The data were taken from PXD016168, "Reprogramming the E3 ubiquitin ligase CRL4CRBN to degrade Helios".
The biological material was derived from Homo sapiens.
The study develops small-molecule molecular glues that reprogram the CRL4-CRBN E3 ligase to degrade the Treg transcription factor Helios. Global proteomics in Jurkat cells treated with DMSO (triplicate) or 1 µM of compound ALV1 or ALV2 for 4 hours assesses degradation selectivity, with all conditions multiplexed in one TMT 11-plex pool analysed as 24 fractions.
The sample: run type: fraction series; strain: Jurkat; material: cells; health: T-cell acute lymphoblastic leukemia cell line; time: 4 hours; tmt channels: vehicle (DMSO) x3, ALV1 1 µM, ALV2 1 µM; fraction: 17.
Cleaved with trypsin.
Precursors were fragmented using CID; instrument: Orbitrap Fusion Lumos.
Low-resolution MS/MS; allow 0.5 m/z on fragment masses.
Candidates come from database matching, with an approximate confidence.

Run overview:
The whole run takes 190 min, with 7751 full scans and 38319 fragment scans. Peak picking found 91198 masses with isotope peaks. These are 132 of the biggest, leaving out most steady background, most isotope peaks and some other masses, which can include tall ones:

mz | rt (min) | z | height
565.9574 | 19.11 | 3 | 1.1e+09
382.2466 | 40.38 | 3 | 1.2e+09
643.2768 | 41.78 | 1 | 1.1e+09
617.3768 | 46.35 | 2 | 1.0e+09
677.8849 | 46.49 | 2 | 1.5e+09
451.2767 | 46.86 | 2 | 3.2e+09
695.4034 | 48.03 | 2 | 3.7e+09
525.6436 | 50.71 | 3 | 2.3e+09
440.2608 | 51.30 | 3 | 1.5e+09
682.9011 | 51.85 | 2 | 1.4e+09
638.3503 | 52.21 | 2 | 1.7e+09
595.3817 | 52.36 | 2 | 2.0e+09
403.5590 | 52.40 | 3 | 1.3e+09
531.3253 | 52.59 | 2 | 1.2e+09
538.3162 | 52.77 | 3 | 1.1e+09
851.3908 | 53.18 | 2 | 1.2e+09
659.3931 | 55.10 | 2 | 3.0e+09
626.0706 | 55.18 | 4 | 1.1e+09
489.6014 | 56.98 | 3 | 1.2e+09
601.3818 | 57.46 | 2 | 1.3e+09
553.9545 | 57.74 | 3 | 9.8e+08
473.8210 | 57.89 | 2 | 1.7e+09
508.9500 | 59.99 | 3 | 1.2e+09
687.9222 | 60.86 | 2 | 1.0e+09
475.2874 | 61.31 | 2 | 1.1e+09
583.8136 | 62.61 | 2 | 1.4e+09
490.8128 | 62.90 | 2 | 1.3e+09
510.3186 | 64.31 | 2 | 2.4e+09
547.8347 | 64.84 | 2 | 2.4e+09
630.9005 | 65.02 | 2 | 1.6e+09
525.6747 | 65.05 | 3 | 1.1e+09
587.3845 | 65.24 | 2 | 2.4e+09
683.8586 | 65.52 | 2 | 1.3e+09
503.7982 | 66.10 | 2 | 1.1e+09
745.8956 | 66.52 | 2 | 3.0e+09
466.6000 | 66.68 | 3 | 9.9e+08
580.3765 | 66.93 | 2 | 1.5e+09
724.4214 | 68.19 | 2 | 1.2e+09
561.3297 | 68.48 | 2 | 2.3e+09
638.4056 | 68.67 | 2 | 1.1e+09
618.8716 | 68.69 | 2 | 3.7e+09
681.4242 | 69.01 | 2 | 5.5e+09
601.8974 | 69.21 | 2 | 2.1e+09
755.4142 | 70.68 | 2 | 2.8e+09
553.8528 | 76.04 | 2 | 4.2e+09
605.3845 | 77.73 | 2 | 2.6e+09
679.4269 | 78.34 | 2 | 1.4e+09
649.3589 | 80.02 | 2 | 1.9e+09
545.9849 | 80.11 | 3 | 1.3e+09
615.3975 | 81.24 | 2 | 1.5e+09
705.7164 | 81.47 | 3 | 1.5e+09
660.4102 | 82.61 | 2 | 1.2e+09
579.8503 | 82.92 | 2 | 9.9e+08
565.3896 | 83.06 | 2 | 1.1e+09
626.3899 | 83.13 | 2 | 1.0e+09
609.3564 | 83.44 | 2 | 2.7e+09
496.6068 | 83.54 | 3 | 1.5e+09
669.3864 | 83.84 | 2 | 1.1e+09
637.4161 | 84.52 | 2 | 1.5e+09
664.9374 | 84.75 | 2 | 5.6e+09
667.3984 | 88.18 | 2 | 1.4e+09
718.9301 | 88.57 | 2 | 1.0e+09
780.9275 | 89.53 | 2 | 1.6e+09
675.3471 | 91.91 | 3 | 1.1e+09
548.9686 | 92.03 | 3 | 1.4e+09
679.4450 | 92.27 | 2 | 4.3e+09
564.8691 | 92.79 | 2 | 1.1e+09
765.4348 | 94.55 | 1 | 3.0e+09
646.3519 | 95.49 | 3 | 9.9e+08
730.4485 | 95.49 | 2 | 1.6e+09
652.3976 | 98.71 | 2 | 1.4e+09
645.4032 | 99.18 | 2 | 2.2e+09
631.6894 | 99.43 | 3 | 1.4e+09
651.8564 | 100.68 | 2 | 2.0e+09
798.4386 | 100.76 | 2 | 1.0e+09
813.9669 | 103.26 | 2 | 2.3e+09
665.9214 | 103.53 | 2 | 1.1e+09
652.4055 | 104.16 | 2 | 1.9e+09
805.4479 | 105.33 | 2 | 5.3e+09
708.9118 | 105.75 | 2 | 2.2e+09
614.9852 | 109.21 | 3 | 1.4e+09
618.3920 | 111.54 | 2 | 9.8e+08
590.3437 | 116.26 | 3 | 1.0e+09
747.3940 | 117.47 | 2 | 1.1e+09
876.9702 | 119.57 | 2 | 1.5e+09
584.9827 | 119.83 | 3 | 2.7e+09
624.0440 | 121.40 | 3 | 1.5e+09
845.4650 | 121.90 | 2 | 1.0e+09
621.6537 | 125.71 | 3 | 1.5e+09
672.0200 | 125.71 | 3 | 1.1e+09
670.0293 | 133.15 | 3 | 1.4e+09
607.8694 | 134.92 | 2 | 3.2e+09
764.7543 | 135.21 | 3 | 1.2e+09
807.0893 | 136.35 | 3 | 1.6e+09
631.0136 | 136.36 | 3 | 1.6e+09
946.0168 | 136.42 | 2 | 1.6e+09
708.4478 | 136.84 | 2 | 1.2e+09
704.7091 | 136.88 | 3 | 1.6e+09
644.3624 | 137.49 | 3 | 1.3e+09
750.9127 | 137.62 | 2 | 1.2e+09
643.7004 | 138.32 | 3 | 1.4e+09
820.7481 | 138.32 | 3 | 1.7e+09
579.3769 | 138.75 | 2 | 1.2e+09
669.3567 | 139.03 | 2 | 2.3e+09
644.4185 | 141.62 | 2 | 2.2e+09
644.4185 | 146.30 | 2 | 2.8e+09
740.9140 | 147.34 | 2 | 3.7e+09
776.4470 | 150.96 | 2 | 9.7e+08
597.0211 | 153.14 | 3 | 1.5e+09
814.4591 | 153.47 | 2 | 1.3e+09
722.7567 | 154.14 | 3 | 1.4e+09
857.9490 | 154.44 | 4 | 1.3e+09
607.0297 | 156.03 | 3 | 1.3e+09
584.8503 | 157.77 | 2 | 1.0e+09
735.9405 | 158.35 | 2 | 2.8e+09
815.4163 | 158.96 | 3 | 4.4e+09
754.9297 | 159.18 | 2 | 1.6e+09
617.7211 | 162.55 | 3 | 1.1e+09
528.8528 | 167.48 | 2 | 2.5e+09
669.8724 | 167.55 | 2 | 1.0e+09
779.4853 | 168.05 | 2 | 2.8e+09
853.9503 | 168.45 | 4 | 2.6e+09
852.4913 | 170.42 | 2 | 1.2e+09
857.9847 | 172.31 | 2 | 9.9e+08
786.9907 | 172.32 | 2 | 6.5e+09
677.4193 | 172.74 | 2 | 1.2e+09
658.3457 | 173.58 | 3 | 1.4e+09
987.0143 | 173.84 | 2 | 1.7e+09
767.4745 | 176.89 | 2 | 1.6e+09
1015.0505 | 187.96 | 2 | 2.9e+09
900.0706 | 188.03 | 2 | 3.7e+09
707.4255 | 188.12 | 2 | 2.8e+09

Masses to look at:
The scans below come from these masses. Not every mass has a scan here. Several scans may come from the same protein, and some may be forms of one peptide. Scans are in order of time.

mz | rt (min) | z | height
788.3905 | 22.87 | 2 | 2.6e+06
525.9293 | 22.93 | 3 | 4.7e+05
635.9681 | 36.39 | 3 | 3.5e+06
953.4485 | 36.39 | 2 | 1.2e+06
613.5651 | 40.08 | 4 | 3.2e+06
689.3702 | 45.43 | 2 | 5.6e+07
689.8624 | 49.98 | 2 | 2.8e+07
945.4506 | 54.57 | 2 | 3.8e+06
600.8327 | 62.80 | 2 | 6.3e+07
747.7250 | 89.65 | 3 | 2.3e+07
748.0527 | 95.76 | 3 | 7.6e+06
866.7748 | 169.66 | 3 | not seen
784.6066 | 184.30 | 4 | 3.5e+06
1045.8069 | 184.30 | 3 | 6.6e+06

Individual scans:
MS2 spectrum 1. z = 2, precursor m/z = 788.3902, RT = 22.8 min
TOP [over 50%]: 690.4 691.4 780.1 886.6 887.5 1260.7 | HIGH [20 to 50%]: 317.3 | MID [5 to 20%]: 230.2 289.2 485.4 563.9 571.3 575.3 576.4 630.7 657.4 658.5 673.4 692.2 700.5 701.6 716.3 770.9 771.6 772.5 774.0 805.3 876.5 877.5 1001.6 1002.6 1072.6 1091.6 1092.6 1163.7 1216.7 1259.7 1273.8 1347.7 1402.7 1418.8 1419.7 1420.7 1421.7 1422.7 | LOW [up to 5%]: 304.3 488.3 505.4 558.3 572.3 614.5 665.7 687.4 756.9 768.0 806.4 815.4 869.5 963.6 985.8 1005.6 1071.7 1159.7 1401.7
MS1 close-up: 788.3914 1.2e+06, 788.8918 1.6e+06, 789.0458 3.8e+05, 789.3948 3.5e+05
Peak annotations: 505.4 = y4, 690.4 = y6 +GQ, 805.3 = y7 +D, 876.5 = y8 +A, 1091.6 = y10 +SQ, 1259.7 = y12 +PA, 630.7 = y12++, 317.3 = b1 +(+229.16)-S, 485.4 = b3 +PA, 572.3 = b4 +S, 700.5 = b5 +Q, 771.6 = b6 +A, 886.6 = b7 +D, 1071.7 = b9 +GQ, 1401.7 = b12 +SGW, 488.3 = y4-NH3, 673.4 = y6-NH3, 869.5 = b7-NH3, 289.2 = a1
Top hit: (+229.16)-SPASQADGQSGWR
Estimated confidence: 0.99
Protein: Transcriptional repressor NF-X1 (NFX1, Q12986)

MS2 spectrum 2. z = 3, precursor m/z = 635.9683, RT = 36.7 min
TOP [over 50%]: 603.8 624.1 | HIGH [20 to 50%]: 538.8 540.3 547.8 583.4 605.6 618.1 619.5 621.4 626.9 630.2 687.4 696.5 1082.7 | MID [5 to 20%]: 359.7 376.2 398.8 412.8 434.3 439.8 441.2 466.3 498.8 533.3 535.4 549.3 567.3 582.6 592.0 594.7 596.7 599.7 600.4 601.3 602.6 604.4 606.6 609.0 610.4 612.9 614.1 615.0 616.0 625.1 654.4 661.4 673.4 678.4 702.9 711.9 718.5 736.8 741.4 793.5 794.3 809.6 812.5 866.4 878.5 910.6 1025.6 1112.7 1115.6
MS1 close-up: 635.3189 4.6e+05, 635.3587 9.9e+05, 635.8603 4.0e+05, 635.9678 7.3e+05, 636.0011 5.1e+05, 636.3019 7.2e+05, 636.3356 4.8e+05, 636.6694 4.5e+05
Peak annotations: 466.3 = y3 +YQR, 567.3 = y4 +T, 654.4 = y5 +S, 741.4 = y6 +S, 812.5 = y7 +A, 594.7 = y10++ +C(+57.02)SE, 605.6 = b3 +(+229.16)-EM(+15.99)V, 718.5 = b4 +I, 878.5 = b5 +C(+57.02), 547.8 = b7++ +SE, 583.4 = b8++ +A, 626.9 = b9++ +S, 866.4 = b13++, 549.3 = y4-H2O, 618.1 = b9-H2O++, 661.4 = b10-H2O++, 711.9 = b11-H2O++, 793.5 = b12-H2O++, 630.2 = precursor-H2O+++, 606.6 = b3 isotope
Top hit: (+229.16)-EM(+15.99)VIC(+57.02)SEASSTYQR
Estimated confidence: 0.90
Protein: Transcriptional repressor NF-X1 (NFX1, Q12986)

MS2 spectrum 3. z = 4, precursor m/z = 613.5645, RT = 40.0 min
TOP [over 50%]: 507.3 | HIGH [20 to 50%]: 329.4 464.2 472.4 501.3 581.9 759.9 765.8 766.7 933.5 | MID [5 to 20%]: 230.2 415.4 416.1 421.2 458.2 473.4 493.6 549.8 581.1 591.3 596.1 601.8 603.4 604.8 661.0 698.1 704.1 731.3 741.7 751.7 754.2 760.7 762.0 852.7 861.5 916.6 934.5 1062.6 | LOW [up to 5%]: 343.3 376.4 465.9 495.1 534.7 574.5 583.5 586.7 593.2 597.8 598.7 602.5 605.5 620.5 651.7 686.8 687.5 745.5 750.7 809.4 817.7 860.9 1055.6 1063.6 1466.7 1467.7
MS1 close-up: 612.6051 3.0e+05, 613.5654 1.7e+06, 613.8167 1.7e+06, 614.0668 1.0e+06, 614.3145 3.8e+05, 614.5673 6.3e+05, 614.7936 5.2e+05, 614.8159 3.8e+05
Peak annotations: 493.6 = y6++, 421.2 = y8+++ +C(+57.02)D, 464.2 = y9+++ +E, 759.9 = y10++ +E, 507.3 = y10+++, 817.7 = y11++ +D, 860.9 = y12++ +S, 704.1 = y15+++ +EMQ, 343.3 = b1 +(+229.16)-L, 603.4 = b3 +EM, 731.3 = b4 +Q, 933.5 = b6 +SD, 1062.6 = b7 +E, 1466.7 = b10 +EC(+57.02)D, 472.4 = y4 or b2, 501.3 = y10-H2O+++ or y10-NH3+++, 661.0 = y14+++ or b12+++, 934.5 = b6 isotope, 1063.6 = b7 isotope
Top hit: (+229.16)-LEMQSDEEC(+57.02)DRK(+229.16)PLSR
Estimated confidence: 0.99
Protein: Zinc finger protein Helios (IKZF2, Q9UKS7)

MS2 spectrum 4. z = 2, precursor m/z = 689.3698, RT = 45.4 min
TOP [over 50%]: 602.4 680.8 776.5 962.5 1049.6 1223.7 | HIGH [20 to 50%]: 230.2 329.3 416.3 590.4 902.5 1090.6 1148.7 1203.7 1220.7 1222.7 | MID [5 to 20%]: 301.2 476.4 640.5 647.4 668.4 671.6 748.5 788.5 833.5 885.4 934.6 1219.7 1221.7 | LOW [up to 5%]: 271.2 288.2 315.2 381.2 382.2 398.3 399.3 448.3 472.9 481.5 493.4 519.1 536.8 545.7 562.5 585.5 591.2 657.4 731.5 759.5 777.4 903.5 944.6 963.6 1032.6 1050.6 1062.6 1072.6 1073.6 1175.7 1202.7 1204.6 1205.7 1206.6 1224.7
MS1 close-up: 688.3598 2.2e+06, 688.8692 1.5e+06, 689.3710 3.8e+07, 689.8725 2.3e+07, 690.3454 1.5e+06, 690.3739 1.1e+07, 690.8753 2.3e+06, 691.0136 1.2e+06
Peak annotations: 288.2 = y2 +IR, 416.3 = y3 +Q, 602.4 = y5 +GE, 731.5 = y6 +E, 788.5 = y7 +G, 902.5 = y8 +N, 1049.6 = y9 +F, 329.3 = b1 +(+229.16)-V, 476.4 = b2 +F, 590.4 = b3 +N, 647.4 = b4 +G, 776.5 = b5 +E, 833.5 = b6 +G, 962.5 = b7 +E, 1090.6 = b8 +Q, 1203.7 = b9 +I, 271.2 = y2-NH3, 398.3 = y3-H2O, 885.4 = y8-NH3, 1032.6 = y9-NH3, 759.5 = b5-NH3, 944.6 = b7-H2O, 1072.6 = b8-H2O, 1073.6 = b8-NH3, 301.2 = a1, 448.3 = a2, 562.5 = a3, 748.5 = a5, 934.6 = a7, 1062.6 = a8, 1175.7 = a9, 680.8 = precursor-H2O++, 591.2 = b3 isotope, 777.4 = b5 isotope, 903.5 = y8 isotope, 963.6 = b7 isotope, 1050.6 = y9 isotope, 1204.6 = b9 isotope
Top hit: (+229.16)-VFNGEGEQIR
Estimated confidence: 0.99
Protein: Zinc finger protein Helios (IKZF2, Q9UKS7)

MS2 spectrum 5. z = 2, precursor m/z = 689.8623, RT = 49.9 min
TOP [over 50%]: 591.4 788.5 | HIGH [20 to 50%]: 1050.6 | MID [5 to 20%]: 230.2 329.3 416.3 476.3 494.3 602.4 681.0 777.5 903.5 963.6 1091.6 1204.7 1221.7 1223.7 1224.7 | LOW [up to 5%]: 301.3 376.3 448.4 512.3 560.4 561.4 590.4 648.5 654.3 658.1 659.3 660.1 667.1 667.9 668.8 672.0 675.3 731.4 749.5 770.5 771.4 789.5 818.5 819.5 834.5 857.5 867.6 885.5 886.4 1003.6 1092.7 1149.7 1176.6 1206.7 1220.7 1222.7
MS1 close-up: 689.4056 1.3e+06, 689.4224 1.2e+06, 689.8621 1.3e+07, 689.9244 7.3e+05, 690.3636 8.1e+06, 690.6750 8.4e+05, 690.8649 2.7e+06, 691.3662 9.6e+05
Compared with scan 4, this peptide measures about 0.98 Da heavier. The peaks in common include that scan's b1, b2, y3, y5 and y7.
Peak annotations: 416.3 = y3 +QIR, 602.4 = y5 +GE, 788.5 = y7 +GE, 903.5 = y8 +N(+0.98), 1050.6 = y9 +F, 329.3 = b1 +(+229.16)-V, 476.3 = b2 +F, 591.4 = b3 +N(+0.98), 777.5 = b5 +GE, 834.5 = b6 +G, 963.6 = b7 +E, 1091.6 = b8 +Q, 1204.7 = b9 +I, 885.5 = y8-H2O, 301.3 = a1, 681.0 = precursor-H2O++, 789.5 = y7 isotope, 1092.7 = b8 isotope
Top hit: (+229.16)-VFN(+0.98)GEGEQIR
Estimated confidence: 0.99
Protein: Zinc finger protein Helios (IKZF2, Q9UKS7)

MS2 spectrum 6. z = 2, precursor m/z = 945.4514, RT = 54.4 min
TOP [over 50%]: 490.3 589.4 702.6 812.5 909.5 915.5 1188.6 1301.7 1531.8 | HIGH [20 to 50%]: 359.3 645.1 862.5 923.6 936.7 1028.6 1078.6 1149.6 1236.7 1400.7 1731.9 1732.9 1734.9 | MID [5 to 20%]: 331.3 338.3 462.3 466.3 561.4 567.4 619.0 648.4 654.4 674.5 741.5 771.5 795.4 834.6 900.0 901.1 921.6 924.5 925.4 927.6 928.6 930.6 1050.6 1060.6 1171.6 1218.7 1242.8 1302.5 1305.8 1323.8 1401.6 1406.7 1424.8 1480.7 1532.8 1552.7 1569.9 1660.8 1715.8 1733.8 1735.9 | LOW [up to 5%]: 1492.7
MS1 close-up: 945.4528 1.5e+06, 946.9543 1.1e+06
Compared with scan 2, the neutral mass is about 15.99 Da lighter. Shared peaks include that scan's y3, y4, y5, y6 and y7. Moved by the same mass: that scan's b3 to 589.4, b4 to 702.6, b5 to 862.5.
Peak annotations: 466.3 = y3 +YQR, 567.4 = y4 +T, 654.4 = y5 +S, 741.5 = y6 +S, 812.5 = y7 +A, 1028.6 = y9 +SE, 1188.6 = y10 +C(+57.02), 1301.7 = y11 +I, 1400.7 = y12 +V, 1531.8 = y13 +M, 359.3 = b1 +(+229.16)-E, 490.3 = b2 +M, 589.4 = b3 +V, 702.6 = b4 +I, 862.5 = b5 +C(+57.02), 1078.6 = b7 +SE, 1149.6 = b8 +A, 1236.7 = b9 +S, 1323.8 = b10 +S, 1424.8 = b11 +T, 1715.8 = b13 +YQ, 795.4 = y7-NH3, 923.6 = y8-H2O, 1171.6 = y10-NH3, 1060.6 = b7-H2O, 1218.7 = b9-H2O, 1305.8 = b10-H2O, 1406.7 = b11-H2O, 1569.9 = b12-H2O, 331.3 = a1, 561.4 = a3, 674.5 = a4, 834.6 = a5, 921.6 = a6, 1050.6 = a7, 462.3 = a2 or y8-H2O++, 936.7 = precursor-H2O++, 1302.5 = y11 isotope, 1401.6 = y12 isotope, 1532.8 = y13 isotope
Top hit: (+229.16)-EMVIC(+57.02)SEASSTYQR
Estimated confidence: 0.99
Protein: Transcriptional repressor NF-X1 (NFX1, Q12986)

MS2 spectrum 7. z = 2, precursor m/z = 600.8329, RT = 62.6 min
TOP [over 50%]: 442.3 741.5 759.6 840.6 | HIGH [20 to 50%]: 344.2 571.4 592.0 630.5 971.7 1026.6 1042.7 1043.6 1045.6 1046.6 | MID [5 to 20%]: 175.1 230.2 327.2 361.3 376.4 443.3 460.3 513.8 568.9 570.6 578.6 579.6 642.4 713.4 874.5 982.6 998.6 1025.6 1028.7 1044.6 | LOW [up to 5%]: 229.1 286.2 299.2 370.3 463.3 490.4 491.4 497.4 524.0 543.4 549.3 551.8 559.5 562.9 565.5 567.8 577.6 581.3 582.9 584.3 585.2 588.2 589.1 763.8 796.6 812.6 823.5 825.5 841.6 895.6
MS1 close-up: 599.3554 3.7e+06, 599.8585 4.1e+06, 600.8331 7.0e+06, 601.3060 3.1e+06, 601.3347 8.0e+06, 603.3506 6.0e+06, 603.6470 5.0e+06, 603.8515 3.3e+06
Peak annotations: 175.1 = y1 +R, 361.3 = y2 +W, 460.3 = y3 +V, 559.5 = y4 +V, 630.5 = y5 +A, 759.6 = y6 +E, 874.5 = y7 +D, 327.2 = b1 +(+229.16)-P, 442.3 = b2 +D, 571.4 = b3 +E, 642.4 = b4 +A, 741.5 = b5 +V, 840.6 = b6 +V, 1026.6 = b7 +W, 344.2 = y2-NH3, 543.4 = a3, 713.4 = a5, 812.6 = a6, 998.6 = a7, 592.0 = precursor-H2O++, 841.6 = b6 isotope
Top hit: (+229.16)-PDEAVVWR
Estimated confidence: 0.99
Protein: Cytosolic Fe-S cluster assembly factor NUBP2 (NUBP2, Q9Y5Y2)

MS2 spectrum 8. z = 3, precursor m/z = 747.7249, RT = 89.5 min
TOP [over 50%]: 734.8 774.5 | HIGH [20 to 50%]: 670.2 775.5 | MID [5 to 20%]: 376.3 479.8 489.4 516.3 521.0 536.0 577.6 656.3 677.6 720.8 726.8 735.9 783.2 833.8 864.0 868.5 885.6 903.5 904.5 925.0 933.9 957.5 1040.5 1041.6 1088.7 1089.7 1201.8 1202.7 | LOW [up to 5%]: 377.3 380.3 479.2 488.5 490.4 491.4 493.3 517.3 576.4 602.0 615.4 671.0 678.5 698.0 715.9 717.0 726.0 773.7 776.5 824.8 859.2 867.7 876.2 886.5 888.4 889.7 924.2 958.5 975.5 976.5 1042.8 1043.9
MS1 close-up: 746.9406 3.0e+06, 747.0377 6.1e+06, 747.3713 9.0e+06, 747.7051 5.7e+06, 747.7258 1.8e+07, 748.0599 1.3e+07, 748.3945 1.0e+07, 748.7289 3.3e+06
Peak annotations: 376.3 = y1 +K(+229.16), 491.4 = y2 +D, 774.5 = y5 +PGE, 903.5 = y6 +E, 1040.5 = y7 +H, 521.0 = y7++, 577.6 = y8++ +L, 516.3 = b3 +(+229.16)-NGD, 615.4 = b4 +V, 888.4 = b6 +C(+57.02)I, 975.5 = b7 +S, 1088.7 = b8 +I, 1201.8 = b9 +L, 670.2 = b10++ +H, 734.8 = b11++ +E, 783.2 = b12++ +P, 933.9 = b15++ +GED, 885.6 = y6-H2O, 957.5 = b7-H2O, 536.0 = b8-H2O++, 377.3 = y1 isotope, 1041.6 = y7 isotope
Top hit: (+229.16)-NGDVC(+57.02)ISILHEPGEDK(+229.16)
Estimated confidence: 0.99
Protein: Ubiquitin-conjugating enzyme E2 G1 (UBE2G1, P62253)

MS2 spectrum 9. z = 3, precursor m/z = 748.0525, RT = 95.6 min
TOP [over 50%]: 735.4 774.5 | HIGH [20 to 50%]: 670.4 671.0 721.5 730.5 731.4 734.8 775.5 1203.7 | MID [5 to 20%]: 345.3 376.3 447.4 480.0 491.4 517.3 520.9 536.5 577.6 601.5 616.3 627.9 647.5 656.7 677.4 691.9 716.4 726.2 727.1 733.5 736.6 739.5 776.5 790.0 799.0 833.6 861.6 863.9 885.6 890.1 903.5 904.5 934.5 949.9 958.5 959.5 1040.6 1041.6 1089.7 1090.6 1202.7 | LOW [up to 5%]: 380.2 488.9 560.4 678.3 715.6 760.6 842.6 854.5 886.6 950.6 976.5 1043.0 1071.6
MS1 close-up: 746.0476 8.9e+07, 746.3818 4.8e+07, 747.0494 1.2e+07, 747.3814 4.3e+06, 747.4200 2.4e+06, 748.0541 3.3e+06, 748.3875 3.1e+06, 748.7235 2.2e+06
Compared with scan 8, the neutral mass is about 0.98 Da heavier. Recurring here: that scan's b10++, b11++, y1, y2, y5, y6, y7 and y7++.
Peak annotations: 376.3 = y1 +K(+229.16), 491.4 = y2 +D, 774.5 = y5 +PGE, 903.5 = y6 +E, 1040.6 = y7 +H, 520.9 = y7++, 949.9 = y15++, 345.3 = b1 +(+229.16)-N(+0.98), 517.3 = b3 +GD, 616.3 = b4 +V, 976.5 = b7 +C(+57.02)IS, 1089.7 = b8 +I, 1202.7 = b9 +L, 670.4 = b10++ +H, 734.8 = b11++ +E, 854.5 = y13-H2O++, 958.5 = b7-H2O, 1071.6 = b8-H2O, 536.5 = b8-H2O++, 775.5 = y5 isotope, 904.5 = y6 isotope, 1041.6 = y7 isotope
Top hit: (+229.16)-N(+0.98)GDVC(+57.02)ISILHEPGEDK(+229.16)
Estimated confidence: 0.90
Protein: Ubiquitin-conjugating enzyme E2 G1 (UBE2G1, P62253)

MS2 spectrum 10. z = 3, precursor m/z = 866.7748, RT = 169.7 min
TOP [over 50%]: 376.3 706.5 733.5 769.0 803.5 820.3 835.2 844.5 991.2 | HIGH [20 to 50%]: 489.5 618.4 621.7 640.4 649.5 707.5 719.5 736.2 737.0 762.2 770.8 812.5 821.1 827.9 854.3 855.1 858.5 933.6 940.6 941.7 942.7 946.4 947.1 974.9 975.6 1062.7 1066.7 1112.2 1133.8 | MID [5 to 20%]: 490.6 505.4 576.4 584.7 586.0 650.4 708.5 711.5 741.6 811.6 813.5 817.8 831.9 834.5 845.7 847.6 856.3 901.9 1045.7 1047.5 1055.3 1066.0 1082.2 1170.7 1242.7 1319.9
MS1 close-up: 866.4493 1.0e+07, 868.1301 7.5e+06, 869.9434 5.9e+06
Peak annotations: 376.3 = y1 +K(+229.16), 505.4 = y2 +E, 618.4 = y3 +L, 975.6 = y6 +IED, 1062.7 = y7 +S, 1133.8 = y8 +A, 1319.9 = y9 +W, 741.6 = b4, 640.4 = b8++, 769.0 = b10++ +WA, 812.5 = b11++ +S, 933.6 = b13++ +IE, 991.2 = b14++ +D, 1047.5 = b15++ +L, 1112.2 = b16++ +E, 733.5 = y4 or b9++
Top hit: (+229.16)-NFSYLHC(+57.02)QWASIEDLEK(+229.16)
Estimated confidence: 0.99
Protein: Chromodomain-helicase-DNA-binding protein 7 (CHD7, Q9P2D1)

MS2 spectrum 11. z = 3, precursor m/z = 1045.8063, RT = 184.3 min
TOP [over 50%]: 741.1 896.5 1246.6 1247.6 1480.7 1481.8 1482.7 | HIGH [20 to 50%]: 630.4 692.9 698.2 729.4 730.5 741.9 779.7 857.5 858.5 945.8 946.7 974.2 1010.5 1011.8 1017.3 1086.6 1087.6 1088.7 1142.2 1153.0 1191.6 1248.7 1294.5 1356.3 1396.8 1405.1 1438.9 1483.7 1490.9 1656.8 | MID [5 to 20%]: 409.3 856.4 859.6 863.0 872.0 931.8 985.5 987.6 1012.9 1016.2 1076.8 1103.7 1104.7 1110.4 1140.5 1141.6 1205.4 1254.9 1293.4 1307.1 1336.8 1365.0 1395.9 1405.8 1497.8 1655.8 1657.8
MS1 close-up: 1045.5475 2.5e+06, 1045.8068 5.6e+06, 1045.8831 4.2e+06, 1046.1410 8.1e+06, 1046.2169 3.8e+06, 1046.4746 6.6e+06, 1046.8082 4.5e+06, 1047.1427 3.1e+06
Peak annotations: 409.3 = y3 +FSR, 856.4 = y7, 985.5 = y8 +E, 1246.6 = y10 +C(+57.02)T, 1480.7 = y12 +PH, 741.1 = y12++, 630.4 = b4, 729.4 = b5 +V, 858.5 = b6 +E, 1103.7 = b8 +NM, 1247.6 = b10 +SG, 1655.8 = b13 +FTC(+57.02), 945.8 = b15++ +PH, 1140.5 = b18++ +C(+57.02)TE, 1086.6 = y9 or b8-NH3, 859.6 = b6 isotope, 1248.7 = b10 isotope
Top hit: (+229.16)-VMGIVENMSGFTC(+57.02)PHC(+57.02)TEC(+57.02)TSVFSR
Estimated confidence: 0.90
Protein: Cytosolic Fe-S cluster assembly factor NUBP2 (NUBP2, Q9Y5Y2)

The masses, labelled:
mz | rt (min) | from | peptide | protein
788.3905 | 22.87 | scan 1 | (+229.16)-SPASQADGQSGWR | NFX1
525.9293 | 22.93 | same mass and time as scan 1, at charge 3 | (+229.16)-SPASQADGQSGWR | NFX1
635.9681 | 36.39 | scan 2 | (+229.16)-EM(+15.99)VIC(+57.02)SEASSTYQR | NFX1
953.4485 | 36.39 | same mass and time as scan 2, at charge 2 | (+229.16)-EM(+15.99)VIC(+57.02)SEASSTYQR | NFX1
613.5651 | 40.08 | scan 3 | (+229.16)-LEMQSDEEC(+57.02)DRK(+229.16)PLSR | IKZF2
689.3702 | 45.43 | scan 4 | (+229.16)-VFNGEGEQIR | IKZF2
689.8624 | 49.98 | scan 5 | (+229.16)-VFN(+0.98)GEGEQIR | IKZF2
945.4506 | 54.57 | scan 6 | (+229.16)-EMVIC(+57.02)SEASSTYQR | NFX1
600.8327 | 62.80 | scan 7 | (+229.16)-PDEAVVWR | NUBP2
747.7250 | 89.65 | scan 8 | (+229.16)-NGDVC(+57.02)ISILHEPGEDK(+229.16) | UBE2G1
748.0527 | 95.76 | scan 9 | (+229.16)-N(+0.98)GDVC(+57.02)ISILHEPGEDK(+229.16) | UBE2G1
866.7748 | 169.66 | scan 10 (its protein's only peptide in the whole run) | (+229.16)-NFSYLHC(+57.02)QWASIEDLEK(+229.16) | CHD7 (rests on one peptide)
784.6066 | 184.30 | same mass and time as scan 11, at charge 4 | (+229.16)-VMGIVENMSGFTC(+57.02)PHC(+57.02)TEC(+57.02)TSVFSR | NUBP2
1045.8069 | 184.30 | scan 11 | (+229.16)-VMGIVENMSGFTC(+57.02)PHC(+57.02)TEC(+57.02)TSVFSR | NUBP2

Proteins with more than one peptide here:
- Scans 1, 2 and 6: 2 peptides of Transcriptional repressor NF-X1 (NFX1, Q12986). These scans cover residues 392-404 and 897-910 of its 1120 residues.
- Scans 3, 4 and 5: 2 peptides of Zinc finger protein Helios (IKZF2, Q9UKS7). These scans cover residues 52-67 and 460-469 of its 526 residues.
- Scans 7 and 11: 2 peptides of Cytosolic Fe-S cluster assembly factor NUBP2 (NUBP2, Q9Y5Y2). These scans cover residues 99-106 and 184-208 of its 271 residues.